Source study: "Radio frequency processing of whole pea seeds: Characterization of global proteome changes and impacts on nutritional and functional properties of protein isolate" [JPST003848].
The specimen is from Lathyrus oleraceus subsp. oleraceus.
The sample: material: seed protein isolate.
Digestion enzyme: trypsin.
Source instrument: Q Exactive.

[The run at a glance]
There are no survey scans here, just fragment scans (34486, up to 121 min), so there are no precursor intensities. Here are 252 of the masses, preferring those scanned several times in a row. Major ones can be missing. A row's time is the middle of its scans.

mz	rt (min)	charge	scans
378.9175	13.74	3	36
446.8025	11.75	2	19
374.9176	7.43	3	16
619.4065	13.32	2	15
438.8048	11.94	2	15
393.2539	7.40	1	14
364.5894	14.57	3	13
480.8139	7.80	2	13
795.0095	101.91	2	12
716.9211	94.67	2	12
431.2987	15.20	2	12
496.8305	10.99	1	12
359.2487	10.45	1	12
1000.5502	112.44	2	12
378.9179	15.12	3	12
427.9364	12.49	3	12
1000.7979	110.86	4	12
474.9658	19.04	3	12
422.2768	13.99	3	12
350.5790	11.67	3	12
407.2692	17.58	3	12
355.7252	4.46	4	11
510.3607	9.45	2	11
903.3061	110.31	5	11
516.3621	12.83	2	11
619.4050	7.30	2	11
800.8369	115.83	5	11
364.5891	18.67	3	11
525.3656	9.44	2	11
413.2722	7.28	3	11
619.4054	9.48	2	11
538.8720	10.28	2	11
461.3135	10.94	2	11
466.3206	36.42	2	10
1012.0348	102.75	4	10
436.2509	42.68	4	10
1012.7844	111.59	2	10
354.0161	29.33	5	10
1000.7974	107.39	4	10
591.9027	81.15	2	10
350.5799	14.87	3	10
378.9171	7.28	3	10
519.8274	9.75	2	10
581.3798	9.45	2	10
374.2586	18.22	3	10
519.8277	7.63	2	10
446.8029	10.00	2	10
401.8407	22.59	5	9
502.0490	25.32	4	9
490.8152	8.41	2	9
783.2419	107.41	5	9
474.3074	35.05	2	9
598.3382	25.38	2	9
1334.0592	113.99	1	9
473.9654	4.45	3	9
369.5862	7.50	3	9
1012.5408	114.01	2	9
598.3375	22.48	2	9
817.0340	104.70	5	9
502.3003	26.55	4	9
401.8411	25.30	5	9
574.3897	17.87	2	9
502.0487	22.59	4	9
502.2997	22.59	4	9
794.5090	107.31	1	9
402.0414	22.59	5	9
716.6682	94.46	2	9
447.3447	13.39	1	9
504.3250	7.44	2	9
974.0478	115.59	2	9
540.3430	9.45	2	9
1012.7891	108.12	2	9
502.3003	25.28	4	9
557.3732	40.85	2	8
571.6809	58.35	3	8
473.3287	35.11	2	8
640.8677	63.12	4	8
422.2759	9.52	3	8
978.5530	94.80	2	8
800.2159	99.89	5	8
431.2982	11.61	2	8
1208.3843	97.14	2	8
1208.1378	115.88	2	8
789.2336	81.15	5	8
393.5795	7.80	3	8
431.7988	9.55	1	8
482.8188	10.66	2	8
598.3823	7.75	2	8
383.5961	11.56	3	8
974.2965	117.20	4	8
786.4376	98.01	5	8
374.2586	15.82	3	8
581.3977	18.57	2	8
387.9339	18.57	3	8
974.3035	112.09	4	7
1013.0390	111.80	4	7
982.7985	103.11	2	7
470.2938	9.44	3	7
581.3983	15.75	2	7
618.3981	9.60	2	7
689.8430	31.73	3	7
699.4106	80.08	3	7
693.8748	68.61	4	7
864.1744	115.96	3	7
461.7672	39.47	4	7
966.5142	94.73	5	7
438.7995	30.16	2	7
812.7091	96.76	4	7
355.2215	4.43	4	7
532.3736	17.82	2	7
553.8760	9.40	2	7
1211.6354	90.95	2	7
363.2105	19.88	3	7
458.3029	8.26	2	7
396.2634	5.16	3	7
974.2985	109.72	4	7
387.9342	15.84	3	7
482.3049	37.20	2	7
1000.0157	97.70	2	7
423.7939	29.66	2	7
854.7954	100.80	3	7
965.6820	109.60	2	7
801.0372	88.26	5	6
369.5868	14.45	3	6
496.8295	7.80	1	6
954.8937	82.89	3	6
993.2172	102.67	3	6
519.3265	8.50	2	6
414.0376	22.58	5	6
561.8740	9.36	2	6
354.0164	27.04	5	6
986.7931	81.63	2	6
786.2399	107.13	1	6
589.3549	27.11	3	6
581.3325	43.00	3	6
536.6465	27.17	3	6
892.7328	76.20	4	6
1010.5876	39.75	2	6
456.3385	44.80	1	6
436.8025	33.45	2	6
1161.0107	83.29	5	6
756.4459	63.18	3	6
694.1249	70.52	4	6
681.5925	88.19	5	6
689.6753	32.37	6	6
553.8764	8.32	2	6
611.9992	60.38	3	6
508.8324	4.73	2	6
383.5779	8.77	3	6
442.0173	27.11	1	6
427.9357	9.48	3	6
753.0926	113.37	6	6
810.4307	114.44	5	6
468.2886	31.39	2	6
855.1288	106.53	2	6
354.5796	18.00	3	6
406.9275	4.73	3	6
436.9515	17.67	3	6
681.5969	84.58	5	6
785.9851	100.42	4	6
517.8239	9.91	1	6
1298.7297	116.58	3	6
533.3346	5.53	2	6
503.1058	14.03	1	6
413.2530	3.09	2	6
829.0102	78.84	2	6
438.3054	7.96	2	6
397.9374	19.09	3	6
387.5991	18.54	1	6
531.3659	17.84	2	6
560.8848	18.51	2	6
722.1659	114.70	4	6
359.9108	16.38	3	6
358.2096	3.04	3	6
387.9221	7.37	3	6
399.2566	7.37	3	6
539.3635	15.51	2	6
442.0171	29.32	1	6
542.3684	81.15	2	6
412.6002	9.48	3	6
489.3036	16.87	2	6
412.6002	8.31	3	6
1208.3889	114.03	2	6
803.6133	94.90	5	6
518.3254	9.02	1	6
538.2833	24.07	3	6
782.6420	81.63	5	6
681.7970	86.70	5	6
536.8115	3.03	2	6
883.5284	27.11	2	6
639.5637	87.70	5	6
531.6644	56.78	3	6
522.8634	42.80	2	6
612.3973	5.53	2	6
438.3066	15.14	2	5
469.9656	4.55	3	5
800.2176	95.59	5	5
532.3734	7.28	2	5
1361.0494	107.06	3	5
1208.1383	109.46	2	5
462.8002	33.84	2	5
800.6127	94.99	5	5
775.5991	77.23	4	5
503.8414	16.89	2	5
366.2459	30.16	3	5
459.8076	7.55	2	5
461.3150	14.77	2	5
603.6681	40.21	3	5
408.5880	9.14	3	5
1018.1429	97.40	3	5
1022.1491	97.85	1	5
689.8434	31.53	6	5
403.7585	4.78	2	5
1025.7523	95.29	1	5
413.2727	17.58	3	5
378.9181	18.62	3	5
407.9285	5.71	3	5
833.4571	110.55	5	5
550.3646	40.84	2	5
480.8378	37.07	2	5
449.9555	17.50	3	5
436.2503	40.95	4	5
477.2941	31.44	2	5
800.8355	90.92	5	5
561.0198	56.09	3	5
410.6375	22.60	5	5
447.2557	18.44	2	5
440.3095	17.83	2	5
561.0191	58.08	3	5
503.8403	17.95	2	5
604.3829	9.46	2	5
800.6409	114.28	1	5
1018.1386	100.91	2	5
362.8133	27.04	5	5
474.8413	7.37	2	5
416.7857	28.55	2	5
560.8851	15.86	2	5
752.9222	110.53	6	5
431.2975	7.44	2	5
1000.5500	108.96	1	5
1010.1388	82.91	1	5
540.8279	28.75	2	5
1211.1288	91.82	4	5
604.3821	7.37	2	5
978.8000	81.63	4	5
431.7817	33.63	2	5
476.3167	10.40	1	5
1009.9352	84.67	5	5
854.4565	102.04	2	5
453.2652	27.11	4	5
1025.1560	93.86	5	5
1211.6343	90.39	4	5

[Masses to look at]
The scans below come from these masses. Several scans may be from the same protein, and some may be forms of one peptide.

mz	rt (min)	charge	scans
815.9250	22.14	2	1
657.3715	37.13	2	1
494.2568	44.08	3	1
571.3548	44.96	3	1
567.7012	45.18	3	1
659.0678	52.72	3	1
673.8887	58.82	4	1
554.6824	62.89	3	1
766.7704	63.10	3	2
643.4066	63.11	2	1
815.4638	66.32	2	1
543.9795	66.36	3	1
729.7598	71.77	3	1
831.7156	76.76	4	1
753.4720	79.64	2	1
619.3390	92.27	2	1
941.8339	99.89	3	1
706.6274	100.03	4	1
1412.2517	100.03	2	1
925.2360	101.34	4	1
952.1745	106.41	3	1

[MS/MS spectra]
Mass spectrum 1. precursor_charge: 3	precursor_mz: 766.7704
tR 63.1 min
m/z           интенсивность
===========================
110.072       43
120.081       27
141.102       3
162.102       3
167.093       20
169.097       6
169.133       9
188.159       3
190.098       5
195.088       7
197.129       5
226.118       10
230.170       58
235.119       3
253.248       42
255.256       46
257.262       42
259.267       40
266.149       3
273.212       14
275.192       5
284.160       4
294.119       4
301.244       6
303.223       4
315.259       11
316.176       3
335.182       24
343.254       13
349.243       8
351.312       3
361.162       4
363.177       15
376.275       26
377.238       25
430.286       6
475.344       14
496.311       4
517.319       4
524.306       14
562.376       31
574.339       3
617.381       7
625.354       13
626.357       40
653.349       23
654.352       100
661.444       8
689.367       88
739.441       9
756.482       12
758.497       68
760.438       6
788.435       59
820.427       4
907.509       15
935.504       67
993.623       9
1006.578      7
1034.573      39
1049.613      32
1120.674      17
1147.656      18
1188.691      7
Leading candidate: unidentified

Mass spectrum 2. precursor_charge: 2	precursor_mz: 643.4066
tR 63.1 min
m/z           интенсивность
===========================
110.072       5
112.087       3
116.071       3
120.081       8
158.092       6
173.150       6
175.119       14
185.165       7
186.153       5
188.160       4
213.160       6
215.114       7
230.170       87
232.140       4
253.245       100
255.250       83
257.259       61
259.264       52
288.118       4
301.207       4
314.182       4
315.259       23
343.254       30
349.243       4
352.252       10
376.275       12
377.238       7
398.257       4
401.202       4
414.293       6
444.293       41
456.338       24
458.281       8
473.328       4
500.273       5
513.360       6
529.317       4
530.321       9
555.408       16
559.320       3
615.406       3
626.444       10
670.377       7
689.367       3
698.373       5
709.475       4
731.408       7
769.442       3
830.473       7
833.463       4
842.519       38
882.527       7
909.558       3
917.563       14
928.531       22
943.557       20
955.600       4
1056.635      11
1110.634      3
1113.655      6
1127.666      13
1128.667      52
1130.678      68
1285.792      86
Leading candidate: [+229.1629]-ILVATDLVGR
Estimated confidence: 99%
From: RNA helicase (KIW84_077044, A0A9D4VYH1)
Peak assignments:
intact tag 230.170
y4 444.293
b6 842.519
b1 343.254
b2 456.338
a1 315.259
y9 943.557
b3 555.408
y1 175.119
b4 626.444
y8 830.473
y7 731.408
y2-NH3 215.114
y1-NH3 158.092
b5-H2O 709.475
internal ATDL 401.202
y2 232.140
internal ATD 288.118
b7 955.600
y3-NH3 314.182
y5 559.320
imm(R-NH3) 112.087

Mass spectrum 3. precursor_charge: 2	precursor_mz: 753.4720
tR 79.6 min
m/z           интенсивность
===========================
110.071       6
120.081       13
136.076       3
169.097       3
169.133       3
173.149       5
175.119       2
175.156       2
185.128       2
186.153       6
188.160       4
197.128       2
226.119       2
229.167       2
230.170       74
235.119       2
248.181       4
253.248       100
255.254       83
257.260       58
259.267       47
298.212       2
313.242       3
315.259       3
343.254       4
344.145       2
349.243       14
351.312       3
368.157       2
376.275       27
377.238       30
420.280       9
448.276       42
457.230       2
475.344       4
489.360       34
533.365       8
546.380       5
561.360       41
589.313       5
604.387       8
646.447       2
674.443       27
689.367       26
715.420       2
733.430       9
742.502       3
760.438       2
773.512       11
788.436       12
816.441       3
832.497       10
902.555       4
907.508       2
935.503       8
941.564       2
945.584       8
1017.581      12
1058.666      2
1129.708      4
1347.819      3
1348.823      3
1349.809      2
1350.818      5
Leading candidate: [+229.1629]-FALLVEDLK[+229.1629]
Estimated confidence: 99%
From: Glutaredoxin-dependent peroxiredoxin (KIW84_011122, A0A9D4YLS3)
Peak assignments:
intact tag 230.170
b2 448.276
b3 561.360
y2 489.360
b1 377.238
b4 674.443
y1 376.275
a1 349.243
imm(F) 120.081
b7 1017.581
b5 773.512
y5 832.497
a2 420.280
y4 733.430
y3 604.387
a3 533.365
y6 945.584
b6 902.555
y8 1129.708
y7 1058.666
a4 646.447
internal ALL 298.212
internal VED 344.145
y4-H2O 715.420
internal LVED 457.230

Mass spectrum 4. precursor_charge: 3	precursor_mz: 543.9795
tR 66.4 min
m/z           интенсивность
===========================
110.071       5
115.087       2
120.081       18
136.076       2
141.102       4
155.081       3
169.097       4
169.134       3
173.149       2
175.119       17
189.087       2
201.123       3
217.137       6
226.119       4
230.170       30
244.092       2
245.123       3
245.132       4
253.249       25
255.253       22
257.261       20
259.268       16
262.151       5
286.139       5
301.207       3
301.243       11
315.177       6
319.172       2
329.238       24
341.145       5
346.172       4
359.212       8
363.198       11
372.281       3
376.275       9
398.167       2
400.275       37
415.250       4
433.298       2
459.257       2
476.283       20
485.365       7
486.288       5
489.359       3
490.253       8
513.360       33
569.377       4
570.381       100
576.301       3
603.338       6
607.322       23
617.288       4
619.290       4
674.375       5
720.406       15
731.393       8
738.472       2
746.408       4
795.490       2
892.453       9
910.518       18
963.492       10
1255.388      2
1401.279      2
Leading candidate: [+229.1629]-VALGPAGDLMLTSR
Estimated confidence: 99%
From: glucose-6-phosphate 1-epimerase (KIW84_014049, A0A9D5GYM1)
Peak assignments:
b4 570.381
b2 400.275
b3 513.360
intact tag 230.170
b1 329.238
y5 607.322
y4 476.283
b8 910.518
y1 175.119
y6 720.406
y3 363.198
a1 301.243
y9 963.492
y8 892.453
a3 485.365
internal LM-CO 217.137
internal PAGD 341.145
internal GDL 286.139
y2 262.151
internal PA 169.097
internal LM 245.132
internal PA-CO 141.102
y3-NH3 346.172
internal GPA 226.119
y2-NH3 245.123
internal GP 155.081
a2 372.281
b6 738.472
internal AGD 244.092
b7 795.490
internal TS 189.087
y4-NH3 459.257

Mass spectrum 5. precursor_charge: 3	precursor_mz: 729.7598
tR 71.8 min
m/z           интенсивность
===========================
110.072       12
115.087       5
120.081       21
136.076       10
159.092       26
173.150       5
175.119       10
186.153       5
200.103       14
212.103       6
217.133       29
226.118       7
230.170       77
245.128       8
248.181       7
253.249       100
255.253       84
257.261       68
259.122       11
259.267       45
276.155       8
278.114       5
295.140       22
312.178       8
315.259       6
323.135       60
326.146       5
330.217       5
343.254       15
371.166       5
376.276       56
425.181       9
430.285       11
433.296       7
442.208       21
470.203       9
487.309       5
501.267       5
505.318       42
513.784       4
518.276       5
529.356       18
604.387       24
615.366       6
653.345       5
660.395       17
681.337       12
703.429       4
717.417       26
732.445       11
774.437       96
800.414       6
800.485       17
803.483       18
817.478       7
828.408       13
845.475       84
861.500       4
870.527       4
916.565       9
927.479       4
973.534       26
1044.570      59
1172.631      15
Leading candidate: [+229.1629]-ISVMGGAQAAGVLAQVEK[+229.1629]
Estimated confidence: 99%
From: methylcrotonoyl-CoA carboxylase (KIW84_073215, A0A9D4VN19)
Peak assignments:
b6 774.437
b7 845.475
intact tag 230.170
b9 1044.570
y1 376.276
y2 505.318
b8 973.534
b5 717.417
y3 604.387
y5 803.483
b3 529.356
b4 660.395
b11 1172.631
b1 343.254
internal AAG 200.103
y4 732.445
b2 430.285
y6 916.565
a7 817.478
a1 315.259
y2-H2O 487.309

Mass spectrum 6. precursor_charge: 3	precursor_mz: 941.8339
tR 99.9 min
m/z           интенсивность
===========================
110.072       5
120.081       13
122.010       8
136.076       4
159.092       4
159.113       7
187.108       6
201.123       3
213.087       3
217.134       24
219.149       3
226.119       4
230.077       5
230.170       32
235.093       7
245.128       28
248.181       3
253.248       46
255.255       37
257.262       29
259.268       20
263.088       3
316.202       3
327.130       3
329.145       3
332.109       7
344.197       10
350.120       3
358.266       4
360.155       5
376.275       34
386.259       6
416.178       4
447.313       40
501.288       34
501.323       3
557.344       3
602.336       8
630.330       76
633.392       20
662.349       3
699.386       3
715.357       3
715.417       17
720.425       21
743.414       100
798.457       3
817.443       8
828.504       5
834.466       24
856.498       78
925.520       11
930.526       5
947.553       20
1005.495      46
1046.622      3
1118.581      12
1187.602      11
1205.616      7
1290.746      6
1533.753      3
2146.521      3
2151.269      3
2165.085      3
Leading candidate: [+229.1629]-GVDEIIC[+45.9877]ISVNDPFVLNSWAK[+229.1629]
Estimated confidence: 90%
From: Glutaredoxin-dependent peroxiredoxin (KIW84_011122, A0A9D4YLS3)
Peak assignments:
b5 743.414
b6 856.498
b4 630.330
b7 1005.495
y2 447.313
b3 501.288
y1 376.275
intact tag 230.170
internal PF 245.128
internal PF-CO 217.134
y5 834.466
y4 720.425
y3 633.392
y6 947.553
a5 715.417
imm(F) 120.081
b8 1118.581
b9-H2O 1187.602
internal PFV 344.197
y5-NH3 817.443
a4 602.336
internal SV-CO 159.113
internal C[+45.9877]IS-H2O 332.109
internal IC[+45.9877]-CO 235.093
b9 1205.616
internal SV 187.108
y9 1290.746
b2 386.259
a6 828.504
y6-NH3 930.526
internal ND 230.077
internal DPF 360.155
imm(W) 159.092
a2 358.266
internal SVND 416.178
y7 1046.622
internal NDP 327.130
internal IS 201.123
internal IC[+45.9877] 263.088
b12 1533.753
internal DP 213.087
internal C[+45.9877]IS 350.120
internal VND 329.145

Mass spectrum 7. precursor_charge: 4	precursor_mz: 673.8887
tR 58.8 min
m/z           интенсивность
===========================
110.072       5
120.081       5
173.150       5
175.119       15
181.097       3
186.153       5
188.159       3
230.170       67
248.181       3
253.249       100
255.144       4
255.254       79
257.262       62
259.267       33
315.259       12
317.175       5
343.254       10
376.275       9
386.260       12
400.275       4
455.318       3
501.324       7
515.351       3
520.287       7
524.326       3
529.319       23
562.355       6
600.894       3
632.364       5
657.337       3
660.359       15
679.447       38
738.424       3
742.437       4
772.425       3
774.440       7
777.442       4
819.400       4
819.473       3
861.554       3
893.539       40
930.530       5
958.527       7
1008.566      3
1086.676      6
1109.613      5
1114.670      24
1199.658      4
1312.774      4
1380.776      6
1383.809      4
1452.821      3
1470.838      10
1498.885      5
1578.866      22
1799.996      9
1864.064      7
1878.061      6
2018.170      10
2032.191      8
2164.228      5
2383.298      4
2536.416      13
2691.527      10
Leading candidate: [+229.1629]-IGEMPK[+229.1629]PTASITDVDFK[+229.1629]R
Estimated confidence: 99%
From: Water stress and hypersensitive response domain-containing protein (KIW84_033486, A0A9D4XWR6)
Peak assignments:
intact tag 230.170
y5 893.539
y3 679.447
b6 1114.670
b3 529.319
y12 1578.866
y1 175.119
b4 660.359
a1 315.259
b10 1470.838
b1 343.254
b13 1799.996
a3 501.324
a6 1086.676
y10 1380.776
y7 1109.613
a4 632.364
y15 2164.228
imm(F) 120.081
b9 1383.809
y4-NH3 777.442
b8 1312.774
b2 400.275
y6 1008.566
b10-H2O 1452.821
y2-NH3 515.351

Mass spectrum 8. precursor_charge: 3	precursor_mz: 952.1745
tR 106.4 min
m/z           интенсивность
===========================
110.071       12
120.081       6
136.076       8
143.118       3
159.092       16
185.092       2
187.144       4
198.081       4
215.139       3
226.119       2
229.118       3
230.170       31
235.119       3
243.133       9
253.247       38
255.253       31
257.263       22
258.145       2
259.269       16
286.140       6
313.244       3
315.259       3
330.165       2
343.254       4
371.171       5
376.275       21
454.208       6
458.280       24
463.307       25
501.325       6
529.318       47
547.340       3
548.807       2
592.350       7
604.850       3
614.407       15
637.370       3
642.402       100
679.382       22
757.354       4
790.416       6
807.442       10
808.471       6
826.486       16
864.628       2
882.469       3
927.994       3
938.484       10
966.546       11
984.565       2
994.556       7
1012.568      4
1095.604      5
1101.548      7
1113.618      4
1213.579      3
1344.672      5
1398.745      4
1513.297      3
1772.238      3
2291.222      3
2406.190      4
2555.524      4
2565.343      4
Leading candidate: [+229.1629]-IDAIPSWTIDGILEYMQSESK[+229.1629]
Estimated confidence: 99%
From: Serine/threonine-protein kinase BSK1-like TPR repeats domain-containing protein (KIW84_030318, A0A9D5AYR8)
Peak assignments:
b4 642.402
b3 529.318
intact tag 230.170
y2 463.307
b2 458.280
y4 679.382
y1 376.275
b6 826.486
imm(W) 159.092
a4 614.407
y6 938.484
y5 807.442
internal LE 243.133
imm(Y) 136.076
y3 592.350
b7-H2O 994.556
y7 1101.548
y5-NH3 790.416
a3 501.325
b6-H2O 808.471
internal IDG 286.140
b8-H2O 1095.604
internal PSW 371.171
b1 343.254
b8 1113.618
b11 1398.745
b7 1012.568
internal TI-CO 187.144
internal TI 215.139
internal ID 229.118
a1 315.259
internal PS 185.092
internal TID 330.165
a7 984.565

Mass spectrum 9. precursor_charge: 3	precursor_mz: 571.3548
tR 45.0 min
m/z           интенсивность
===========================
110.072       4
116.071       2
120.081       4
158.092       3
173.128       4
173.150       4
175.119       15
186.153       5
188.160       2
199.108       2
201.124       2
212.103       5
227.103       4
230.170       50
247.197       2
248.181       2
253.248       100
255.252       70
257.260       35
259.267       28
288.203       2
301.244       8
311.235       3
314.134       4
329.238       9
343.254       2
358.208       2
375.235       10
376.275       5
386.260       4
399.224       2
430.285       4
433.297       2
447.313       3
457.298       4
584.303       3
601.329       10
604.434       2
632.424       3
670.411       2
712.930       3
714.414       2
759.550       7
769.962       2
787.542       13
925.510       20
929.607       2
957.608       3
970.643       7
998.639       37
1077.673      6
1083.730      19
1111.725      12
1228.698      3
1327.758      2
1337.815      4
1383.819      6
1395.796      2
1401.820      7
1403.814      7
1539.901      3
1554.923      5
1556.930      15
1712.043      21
Leading candidate: [+229.1629]-VTK[+229.1629]PNIPESIR
Estimated confidence: 99%
From: Band 7 domain-containing protein (KIW84_073447, A0A9D4VQ17)
Peak assignments:
intact tag 230.170
b5 998.639
prec 1712.043
y8 925.510
a6 1083.730
y1 175.119
b3 787.542
b6 1111.725
y5 601.329
y3 375.235
b1 329.238
a1 301.244
a3 759.550
a5 970.643
y10 1383.819
b8 1337.815
internal PES 314.134
b2 430.285
y5-NH3 584.303
b9 2+ 712.930
y1-NH3 158.092
y3-NH3 358.208
y2 288.203
internal TK[+229.1629]PN 670.411
y6 714.414

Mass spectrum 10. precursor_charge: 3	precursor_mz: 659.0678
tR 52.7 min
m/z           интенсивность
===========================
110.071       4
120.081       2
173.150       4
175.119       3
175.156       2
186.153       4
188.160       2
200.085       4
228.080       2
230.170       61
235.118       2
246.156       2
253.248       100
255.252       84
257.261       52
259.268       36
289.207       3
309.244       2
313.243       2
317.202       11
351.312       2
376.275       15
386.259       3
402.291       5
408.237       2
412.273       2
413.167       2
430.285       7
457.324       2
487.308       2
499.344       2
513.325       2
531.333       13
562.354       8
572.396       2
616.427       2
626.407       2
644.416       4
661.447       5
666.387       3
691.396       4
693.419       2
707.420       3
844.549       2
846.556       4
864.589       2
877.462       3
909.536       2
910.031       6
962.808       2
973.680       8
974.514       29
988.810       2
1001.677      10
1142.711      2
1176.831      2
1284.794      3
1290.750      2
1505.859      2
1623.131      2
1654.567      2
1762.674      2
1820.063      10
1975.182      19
Leading candidate: [+229.1629]-SITLK[+229.1629]PGEEWK[+229.1629]
Estimated confidence: 99%
From: glucose-6-phosphate 1-epimerase (KIW84_014049, A0A9D5GYM1)
Peak assignments:
intact tag 230.170
y6 974.514
prec 1975.182
y1 376.275
b3 531.333
b1 317.202
b5 1001.677
a5 973.680
y2 562.354
b2 430.285
a2 402.291
y3 691.396
b4 644.416
b9 2+ 707.420
b8 1284.794
y5 877.462
y7 2+ 666.387
a1 289.207
internal PGEE 413.167
b3-H2O 513.325
b4-H2O 626.407
b2-H2O 412.273
internal TLK[+229.1629] 572.396

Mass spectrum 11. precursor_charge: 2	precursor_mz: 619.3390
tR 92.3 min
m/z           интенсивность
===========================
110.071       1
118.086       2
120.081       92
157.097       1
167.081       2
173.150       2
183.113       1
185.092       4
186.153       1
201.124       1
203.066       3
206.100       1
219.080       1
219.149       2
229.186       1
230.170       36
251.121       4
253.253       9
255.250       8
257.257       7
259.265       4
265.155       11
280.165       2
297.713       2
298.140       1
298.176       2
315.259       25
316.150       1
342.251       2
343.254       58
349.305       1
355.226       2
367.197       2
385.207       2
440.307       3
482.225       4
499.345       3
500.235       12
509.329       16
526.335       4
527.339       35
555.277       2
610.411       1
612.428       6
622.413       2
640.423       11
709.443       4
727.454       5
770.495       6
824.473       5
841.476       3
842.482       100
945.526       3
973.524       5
Leading candidate: [+229.1629]-LPSLSDMFV
Estimated confidence: 99%
From: Water stress and hypersensitive response domain-containing protein (KIW84_033486, A0A9D4XWR6)
Peak assignments:
b6 842.482
imm(F) 120.081
b1 343.254
intact tag 230.170
b3 527.339
a1 315.259
b3-H2O 509.329
internal PSLSD 500.235
b4 640.423
y2 265.155
a4 612.428
b5 727.454
b6-H2O 824.473
b7 973.524
b5-H2O 709.443
internal PS 185.092
a3 499.345
b2 440.307
a7 945.526
internal SD 203.066
internal PSL-H2O 280.165
internal PS-H2O 167.081
y1 118.086
b4-H2O 622.413
internal PSLS 385.207
internal PSL 298.176
internal SL-H2O 183.113
internal PS-CO 157.097
internal LSD 316.150
internal LSD-H2O 298.140
internal SL 201.124

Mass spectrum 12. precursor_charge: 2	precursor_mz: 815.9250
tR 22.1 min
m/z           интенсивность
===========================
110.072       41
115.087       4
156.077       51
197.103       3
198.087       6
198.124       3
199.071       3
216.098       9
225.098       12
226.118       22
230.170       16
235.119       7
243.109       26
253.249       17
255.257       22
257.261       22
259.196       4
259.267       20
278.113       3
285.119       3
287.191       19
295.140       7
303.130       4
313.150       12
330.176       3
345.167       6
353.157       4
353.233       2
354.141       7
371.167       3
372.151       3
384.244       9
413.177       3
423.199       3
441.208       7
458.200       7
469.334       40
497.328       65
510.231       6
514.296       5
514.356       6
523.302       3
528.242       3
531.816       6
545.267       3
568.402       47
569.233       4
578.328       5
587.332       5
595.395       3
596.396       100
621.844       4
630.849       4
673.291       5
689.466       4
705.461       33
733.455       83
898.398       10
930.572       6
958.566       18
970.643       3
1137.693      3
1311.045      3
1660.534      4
Leading candidate: [+229.1629]-GPLVHPQSQSQSH
Estimated confidence: 99%
From: Legumin K (LEGK, P05693)
Peak assignments:
b4 596.396
b5 733.455
b3 497.328
y1 156.077
a4 568.402
imm(H) 110.072
a3 469.334
a5 705.461
y2 243.109
internal PQ 226.118
b1 287.191
b7 958.566
intact tag 230.170
internal PQS 313.150
y2-H2O 225.098
y8 898.398
internal QS 216.098
b2 384.244
internal PQSQ 441.208
y3-NH3 354.141
internal PQS-H2O 295.140
internal HP 235.119
y4 458.200
a7 930.572
internal QS-H2O 198.087
b9-H2O 2+ 578.328
y6 673.291
b8-H2O 2+ 514.296
b9 2+ 587.332
b10 2+ 630.849
internal SQS 303.130
b10-H2O 2+ 621.844
y3-H2O 353.157
a1 259.196
y5-NH3 569.233
internal PQSQS 528.242
y3 371.167
b8 2+ 523.302
internal SQS-H2O 285.119
internal PQ-CO 198.124

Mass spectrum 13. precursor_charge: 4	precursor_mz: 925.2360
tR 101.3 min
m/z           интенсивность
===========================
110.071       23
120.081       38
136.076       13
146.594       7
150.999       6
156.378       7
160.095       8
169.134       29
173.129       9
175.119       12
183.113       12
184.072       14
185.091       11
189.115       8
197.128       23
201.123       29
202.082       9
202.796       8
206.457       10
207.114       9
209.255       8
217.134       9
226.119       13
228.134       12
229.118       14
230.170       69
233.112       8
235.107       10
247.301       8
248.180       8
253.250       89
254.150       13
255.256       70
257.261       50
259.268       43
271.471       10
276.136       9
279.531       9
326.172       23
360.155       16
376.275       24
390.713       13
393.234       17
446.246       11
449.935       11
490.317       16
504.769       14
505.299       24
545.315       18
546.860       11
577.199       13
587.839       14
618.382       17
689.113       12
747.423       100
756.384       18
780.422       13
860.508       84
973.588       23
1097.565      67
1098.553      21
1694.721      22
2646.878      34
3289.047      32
Leading candidate: [+229.1629]-QFIEILNSLGVEPVETVGSPFDPMLHEAIMR
Estimated confidence: 90%
From: GrpE protein homolog (KIW84_032845, A0A9D4XVC0)
Peak assignments:
b4 747.423
b5 860.508
intact tag 230.170
y9 1097.565
imm(F) 120.081
b2 505.299
b6 973.588
internal VEP 326.172
imm(H) 110.071
y6 756.384
b3 618.382
internal PFD 360.155
y1 175.119

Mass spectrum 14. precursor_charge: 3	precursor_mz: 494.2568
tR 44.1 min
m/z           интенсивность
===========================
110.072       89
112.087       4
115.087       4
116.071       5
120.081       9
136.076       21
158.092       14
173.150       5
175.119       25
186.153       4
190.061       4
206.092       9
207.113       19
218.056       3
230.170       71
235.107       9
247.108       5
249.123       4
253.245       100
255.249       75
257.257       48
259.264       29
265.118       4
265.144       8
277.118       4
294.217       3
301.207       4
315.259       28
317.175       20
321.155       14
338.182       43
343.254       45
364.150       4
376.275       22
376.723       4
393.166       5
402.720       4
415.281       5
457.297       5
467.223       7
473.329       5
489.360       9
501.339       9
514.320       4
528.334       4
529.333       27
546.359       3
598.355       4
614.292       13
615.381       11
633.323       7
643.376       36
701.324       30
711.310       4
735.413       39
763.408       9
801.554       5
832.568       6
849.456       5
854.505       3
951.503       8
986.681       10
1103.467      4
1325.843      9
Leading candidate: [+229.1629]-IWNHSFEYR
Estimated confidence: 99%
From: glucose-6-phosphate 1-epimerase (KIW84_014049, A0A9D5GYM1)
Peak assignments:
imm(H) 110.072
intact tag 230.170
b1 343.254
y2 338.182
b3 643.376
y5 701.324
a1 315.259
b2 529.333
y1 175.119
imm(Y) 136.076
internal SF-CO 207.113
y2-NH3 321.155
y1-NH3 158.092
y4 614.292
a3 615.381
internal SF 235.107
imm(F) 120.081
a2 501.339
b4-NH3 763.408
y3 467.223
b5-H2O 849.456
imm(R-NH3) 112.087
internal FE-CO 249.123
internal FE 277.118
internal SFE 364.150

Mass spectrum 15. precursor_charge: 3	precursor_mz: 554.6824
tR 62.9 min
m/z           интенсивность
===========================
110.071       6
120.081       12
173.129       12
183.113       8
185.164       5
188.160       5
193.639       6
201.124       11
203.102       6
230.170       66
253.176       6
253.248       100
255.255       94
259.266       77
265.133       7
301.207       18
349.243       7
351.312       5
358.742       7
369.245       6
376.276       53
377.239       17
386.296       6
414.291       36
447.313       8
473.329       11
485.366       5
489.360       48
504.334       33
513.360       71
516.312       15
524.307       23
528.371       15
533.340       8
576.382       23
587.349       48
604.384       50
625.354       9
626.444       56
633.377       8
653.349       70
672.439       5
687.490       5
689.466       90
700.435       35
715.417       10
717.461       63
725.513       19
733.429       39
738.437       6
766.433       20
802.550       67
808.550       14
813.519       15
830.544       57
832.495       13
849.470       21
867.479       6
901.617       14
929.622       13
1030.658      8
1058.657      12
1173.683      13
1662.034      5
Against scan 3, the neutral mass is about 156.10 Da heavier. Recurring here: scan 3's y1, y2, y4 and y5. Moved by the same mass: scan 3's b1 to 533.340 (b2 here), b3 to 717.461 (b4 here), b4 to 830.544 (b5 here), b6 to 1058.657 (b7 here), b7 to 1173.683 (b8 here).
Leading candidate: [+229.1629]-RFALLVEDLK[+229.1629]
Estimated confidence: 99%
From: Glutaredoxin-dependent peroxiredoxin (KIW84_011122, A0A9D4YLS3)
Peak assignments:
a4 689.466
a5 802.550
intact tag 230.170
b4 717.461
b5 830.544
y1 376.276
y2 489.360
b8 2+ 587.349
y4 733.429
b4-NH3 700.435
a3 576.382
y8 3+ 377.239
b2-NH3 516.312
b5-NH3 813.519
b8 1173.683
y5 832.495
imm(F) 120.081
b7 1058.657
y4-H2O 715.417
b2 533.340
a7 1030.658
b1 2+ 193.639
prec 1662.034

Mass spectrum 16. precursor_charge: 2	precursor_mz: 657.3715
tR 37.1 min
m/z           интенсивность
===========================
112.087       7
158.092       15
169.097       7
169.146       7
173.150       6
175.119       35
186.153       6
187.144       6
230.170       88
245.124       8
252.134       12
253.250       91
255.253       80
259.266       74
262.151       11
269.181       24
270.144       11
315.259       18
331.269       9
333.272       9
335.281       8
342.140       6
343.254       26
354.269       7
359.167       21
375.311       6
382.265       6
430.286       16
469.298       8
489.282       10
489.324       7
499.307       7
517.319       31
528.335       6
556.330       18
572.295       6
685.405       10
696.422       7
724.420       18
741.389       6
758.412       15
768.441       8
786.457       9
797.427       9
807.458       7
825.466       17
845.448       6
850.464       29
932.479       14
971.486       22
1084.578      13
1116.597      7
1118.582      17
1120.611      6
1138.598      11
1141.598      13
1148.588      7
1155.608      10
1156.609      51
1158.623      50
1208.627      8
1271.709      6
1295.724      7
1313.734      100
Leading candidate: [+229.1629]-LSSSTFSISR
Estimated confidence: 70%
From: Transposase (putative) gypsy type domain-containing protein (KIW84_045877, A0A9D5AUQ4), if the peptide is right
Peak assignments:
prec 1313.734
intact tag 230.170
y1 175.119
b3 517.319
b1 343.254
y9 971.486
a1 315.259
b2 430.286
y1-NH3 158.092
y2 262.151
y2-NH3 245.124
imm(R-NH3) 112.087
a3 489.324
b3-H2O 499.307

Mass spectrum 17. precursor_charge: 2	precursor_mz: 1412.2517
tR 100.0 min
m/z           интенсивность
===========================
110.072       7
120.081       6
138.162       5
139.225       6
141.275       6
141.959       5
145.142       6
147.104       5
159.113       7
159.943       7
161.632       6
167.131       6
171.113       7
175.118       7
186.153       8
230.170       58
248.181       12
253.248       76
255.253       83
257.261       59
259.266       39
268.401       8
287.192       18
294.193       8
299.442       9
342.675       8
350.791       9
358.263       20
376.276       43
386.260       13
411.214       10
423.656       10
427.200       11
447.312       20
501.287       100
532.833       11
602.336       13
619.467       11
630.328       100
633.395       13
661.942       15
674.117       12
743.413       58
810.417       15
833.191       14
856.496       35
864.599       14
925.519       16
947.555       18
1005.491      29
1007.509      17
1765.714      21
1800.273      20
The same neutral mass as scan 6, at another charge and at about the same time. Shared peaks include scan 6's b4, b5, b6, b7, y1, y2, y3 and y6.
Leading candidate: [+229.1629]-GVDEIIC[+45.9877]ISVNDPFVLNSWAK[+229.1629]
Estimated confidence: 90%
From: Glutaredoxin-dependent peroxiredoxin (KIW84_011122, A0A9D4YLS3)
Peak assignments:
b3 501.287
b4 630.328
b5 743.413
intact tag 230.170
y1 376.276
b6 856.496
b7 1005.491
a2 358.263
y2 447.312
b1 287.192
y6 947.555
y3 633.395
a4 602.336
b2 386.260
imm(F) 120.081

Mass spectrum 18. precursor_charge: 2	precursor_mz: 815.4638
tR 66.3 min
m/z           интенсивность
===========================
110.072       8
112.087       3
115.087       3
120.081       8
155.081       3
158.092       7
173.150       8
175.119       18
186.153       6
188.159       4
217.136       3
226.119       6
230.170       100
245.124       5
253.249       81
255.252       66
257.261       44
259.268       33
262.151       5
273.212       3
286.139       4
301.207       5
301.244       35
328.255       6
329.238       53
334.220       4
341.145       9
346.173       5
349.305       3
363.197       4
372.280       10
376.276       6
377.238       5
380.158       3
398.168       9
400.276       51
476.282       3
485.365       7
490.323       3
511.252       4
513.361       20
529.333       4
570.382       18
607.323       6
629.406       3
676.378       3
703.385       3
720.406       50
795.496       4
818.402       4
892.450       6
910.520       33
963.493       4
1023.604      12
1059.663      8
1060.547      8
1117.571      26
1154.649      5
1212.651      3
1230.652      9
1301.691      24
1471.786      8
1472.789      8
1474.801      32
The same neutral mass as scan 4, in a different charge state and at about the same time. Shared peaks include scan 4's y1, y2, y3, y4, y5, y6, y8 and y9.
Leading candidate: [+229.1629]-VALGPAGDLMLTSR
Estimated confidence: 99%
From: glucose-6-phosphate 1-epimerase (KIW84_014049, A0A9D5GYM1)
Peak assignments:
intact tag 230.170
b1 329.238
b2 400.276
y6 720.406
a1 301.244
b8 910.520
y11 1117.571
y13 1301.691
b3 513.361
y1 175.119
b4 570.382
b9 1023.604
a2 372.280
internal PAGD 341.145
y12 1230.652
y10 1060.547
a3 485.365
y1-NH3 158.092
internal GPA 226.119
y8 892.450
y5 607.323
y3-NH3 346.173
y2 262.151
b10 1154.649
y2-NH3 245.124
y9 963.493
internal GDL 286.139
b7 795.496
y3 363.197
y7-NH3 818.402
y4 476.282
internal GP 155.081
y12-H2O 1212.651
imm(R-NH3) 112.087
y6-NH3 703.385

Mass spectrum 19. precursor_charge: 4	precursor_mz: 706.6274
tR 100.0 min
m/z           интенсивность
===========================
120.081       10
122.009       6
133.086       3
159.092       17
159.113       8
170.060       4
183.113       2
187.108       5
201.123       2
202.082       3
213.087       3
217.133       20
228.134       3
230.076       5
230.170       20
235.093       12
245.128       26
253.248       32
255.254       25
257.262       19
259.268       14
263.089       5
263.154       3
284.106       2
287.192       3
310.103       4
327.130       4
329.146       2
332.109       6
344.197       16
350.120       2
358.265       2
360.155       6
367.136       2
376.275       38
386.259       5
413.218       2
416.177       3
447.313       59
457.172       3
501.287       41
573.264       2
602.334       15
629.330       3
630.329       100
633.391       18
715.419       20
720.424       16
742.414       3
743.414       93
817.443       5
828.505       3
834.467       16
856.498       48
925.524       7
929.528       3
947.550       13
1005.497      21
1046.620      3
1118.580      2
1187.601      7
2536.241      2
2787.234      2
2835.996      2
Same neutral mass as scan 6, at another charge and at about the same time. Recurring here: that scan's b8, y1, y2, y3, y4, y5, y6 and y7.
Leading candidate: [+229.1629]-GVDEIIC[+45.9877]ISVNDPFVLNSWAK[+229.1629]
Estimated confidence: 90%
From: Glutaredoxin-dependent peroxiredoxin (KIW84_011122, A0A9D4YLS3)
Peak assignments:
b4 630.329
b5 743.414
y2 447.313
b6 856.498
b3 501.287
y1 376.275
internal PF 245.128
b7 1005.497
internal PF-CO 217.133
a5 715.419
intact tag 230.170
y3 633.391
imm(W) 159.092
y5 834.467
internal PFV 344.197
y4 720.424
a4 602.334
y6 947.550
internal IC[+45.9877]-CO 235.093
imm(F) 120.081
internal SV-CO 159.113
b9-H2O 1187.601
internal DPF 360.155
internal C[+45.9877]IS-H2O 332.109
b2 386.259
internal SV 187.108
internal ND 230.076
internal IC[+45.9877] 263.089
y5-NH3 817.443
internal NDP 327.130
internal NS 202.082
a6 828.505
y7 1046.620
internal LN 228.134
internal SVND 416.177
b1 287.192
internal DP 213.087
a2 358.265
internal C[+45.9877]IS 350.120
internal IS-H2O 183.113
b8 1118.580
internal IS 201.123
internal VND 329.146

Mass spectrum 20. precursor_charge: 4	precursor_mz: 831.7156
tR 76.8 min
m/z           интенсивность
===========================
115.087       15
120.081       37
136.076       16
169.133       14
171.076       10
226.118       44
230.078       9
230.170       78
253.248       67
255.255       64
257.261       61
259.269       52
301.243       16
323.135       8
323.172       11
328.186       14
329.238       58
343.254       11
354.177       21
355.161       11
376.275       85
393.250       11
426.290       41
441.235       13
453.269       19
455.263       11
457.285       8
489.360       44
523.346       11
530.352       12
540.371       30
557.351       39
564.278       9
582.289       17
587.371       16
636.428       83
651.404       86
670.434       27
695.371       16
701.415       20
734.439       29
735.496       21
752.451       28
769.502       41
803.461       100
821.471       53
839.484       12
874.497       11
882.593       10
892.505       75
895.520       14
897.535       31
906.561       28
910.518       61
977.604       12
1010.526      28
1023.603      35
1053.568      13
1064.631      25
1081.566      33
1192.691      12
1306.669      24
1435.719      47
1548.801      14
Leading candidate: [+229.1629]-VPPQTSAIITNDGVGINPQQSAGNVFLK[+229.1629]
Estimated confidence: 99%
From: Ubiquitin-fold modifier 1 (KIW84_022410, A0A9D4YAE4)
Peak assignments:
b4 651.404
y1 376.275
y3 636.428
intact tag 230.170
b7-H2O 892.505
b7 910.518
b1 329.238
b6-H2O 821.471
y2 489.360
internal PQ 226.118
b2 426.290
imm(F) 120.081
b8 1023.603
b5-H2O 734.439
b5 752.451
y6 906.561
y8 1064.631
y4 735.496
internal PQQ 354.177
internal PPQTSA 582.289
a1 301.243
b6 839.484
y7 977.604
y9 1192.691
b3 523.346
internal PPQ 323.172
internal ND 230.078

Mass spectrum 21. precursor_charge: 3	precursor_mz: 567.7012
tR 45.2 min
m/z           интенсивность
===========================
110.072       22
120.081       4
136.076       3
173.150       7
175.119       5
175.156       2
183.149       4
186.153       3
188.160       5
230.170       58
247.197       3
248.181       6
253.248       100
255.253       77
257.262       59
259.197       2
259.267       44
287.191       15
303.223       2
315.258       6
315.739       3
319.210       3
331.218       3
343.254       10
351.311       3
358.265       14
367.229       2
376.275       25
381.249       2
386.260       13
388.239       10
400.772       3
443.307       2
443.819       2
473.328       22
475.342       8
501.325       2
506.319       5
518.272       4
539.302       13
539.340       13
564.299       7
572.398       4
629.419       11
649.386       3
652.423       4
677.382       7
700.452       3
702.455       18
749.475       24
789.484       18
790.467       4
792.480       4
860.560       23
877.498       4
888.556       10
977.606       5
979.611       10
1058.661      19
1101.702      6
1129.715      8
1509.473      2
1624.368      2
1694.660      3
Leading candidate: [+229.1629]-K[+229.1629]DSVIGAVPK[+229.1629]
Estimated confidence: 99%
From: Thioredoxin M-type, chloroplastic (P48384)
Peak assignments:
intact tag 230.170
y1 376.275
a4 860.560
y2 473.328
b6 1058.661
b3 789.484
b2 702.455
y1-H2O 358.265
b4 888.556
y3 572.398
y5 700.452
b5 2+ 501.325

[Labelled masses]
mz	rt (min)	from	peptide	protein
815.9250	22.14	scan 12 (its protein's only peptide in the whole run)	[+229.1629]-GPLVHPQSQSQSH	LEGK (rests on one peptide)
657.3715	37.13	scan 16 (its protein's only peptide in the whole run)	[+229.1629]-LSSSTFSISR (uncertain)	Transposase (putative) gypsy type domain-containing protein (A0A9D5AUQ4), if the peptide is right (rests on one peptide)
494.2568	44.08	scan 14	[+229.1629]-IWNHSFEYR	glucose-6-phosphate 1-epimerase (A0A9D5GYM1)
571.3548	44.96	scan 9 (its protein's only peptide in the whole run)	[+229.1629]-VTK[+229.1629]PNIPESIR	Band 7 domain-containing protein (A0A9D4VQ17) (rests on one peptide)
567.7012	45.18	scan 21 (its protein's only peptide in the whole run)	[+229.1629]-K[+229.1629]DSVIGAVPK[+229.1629]	Thioredoxin M-type, chloroplastic (P48384) (rests on one peptide)
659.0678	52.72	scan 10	[+229.1629]-SITLK[+229.1629]PGEEWK[+229.1629]	glucose-6-phosphate 1-epimerase (A0A9D5GYM1)
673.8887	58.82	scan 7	[+229.1629]-IGEMPK[+229.1629]PTASITDVDFK[+229.1629]R	Water stress and hypersensitive response domain-containing protein (A0A9D4XWR6)
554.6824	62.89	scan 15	[+229.1629]-RFALLVEDLK[+229.1629]	Glutaredoxin-dependent peroxiredoxin (A0A9D4YLS3)
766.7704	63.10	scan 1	unknown	-
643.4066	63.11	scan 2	[+229.1629]-ILVATDLVGR	RNA helicase (A0A9D4VYH1)
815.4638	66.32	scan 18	[+229.1629]-VALGPAGDLMLTSR	glucose-6-phosphate 1-epimerase (A0A9D5GYM1)
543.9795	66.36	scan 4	[+229.1629]-VALGPAGDLMLTSR	glucose-6-phosphate 1-epimerase (A0A9D5GYM1)
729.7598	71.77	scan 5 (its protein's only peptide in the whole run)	[+229.1629]-ISVMGGAQAAGVLAQVEK[+229.1629]	methylcrotonoyl-CoA carboxylase (A0A9D4VN19) (rests on one peptide)
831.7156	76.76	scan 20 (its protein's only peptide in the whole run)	[+229.1629]-VPPQTSAIITNDGVGINPQQSAGNVFLK[+229.1629]	Ubiquitin-fold modifier 1 (A0A9D4YAE4) (rests on one peptide)
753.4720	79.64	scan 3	[+229.1629]-FALLVEDLK[+229.1629]	Glutaredoxin-dependent peroxiredoxin (A0A9D4YLS3)
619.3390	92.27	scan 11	[+229.1629]-LPSLSDMFV	Water stress and hypersensitive response domain-containing protein (A0A9D4XWR6)
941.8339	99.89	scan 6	[+229.1629]-GVDEIIC[+45.9877]ISVNDPFVLNSWAK[+229.1629]	Glutaredoxin-dependent peroxiredoxin (A0A9D4YLS3)
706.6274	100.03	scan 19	[+229.1629]-GVDEIIC[+45.9877]ISVNDPFVLNSWAK[+229.1629]	Glutaredoxin-dependent peroxiredoxin (A0A9D4YLS3)
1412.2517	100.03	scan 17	[+229.1629]-GVDEIIC[+45.9877]ISVNDPFVLNSWAK[+229.1629]	Glutaredoxin-dependent peroxiredoxin (A0A9D4YLS3)
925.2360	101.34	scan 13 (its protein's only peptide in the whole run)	[+229.1629]-QFIEILNSLGVEPVETVGSPFDPMLHEAIMR	GrpE protein homolog (A0A9D4XVC0) (rests on one peptide)
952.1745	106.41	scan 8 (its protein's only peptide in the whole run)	[+229.1629]-IDAIPSWTIDGILEYMQSESK[+229.1629]	Serine/threonine-protein kinase BSK1-like TPR repeats domain-containing protein (A0A9D5AYR8) (rests on one peptide)

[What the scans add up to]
- Scans 3, 6, 15, 17 and 19: 3 peptides of Glutaredoxin-dependent peroxiredoxin (KIW84_011122, A0A9D4YLS3). These scans cover residues 70-90 and 129-138 of its 162 residues.
- Scans 4, 10, 14 and 18: 3 peptides of glucose-6-phosphate 1-epimerase (KIW84_014049, A0A9D5GYM1). These scans cover residues 134-142, 145-158 and 287-297 of its 323 residues.
- Scans 7 and 11: 2 peptides of Water stress and hypersensitive response domain-containing protein (KIW84_033486, A0A9D4XWR6). These scans cover residues 19-36 and 147-155 of its 155 residues.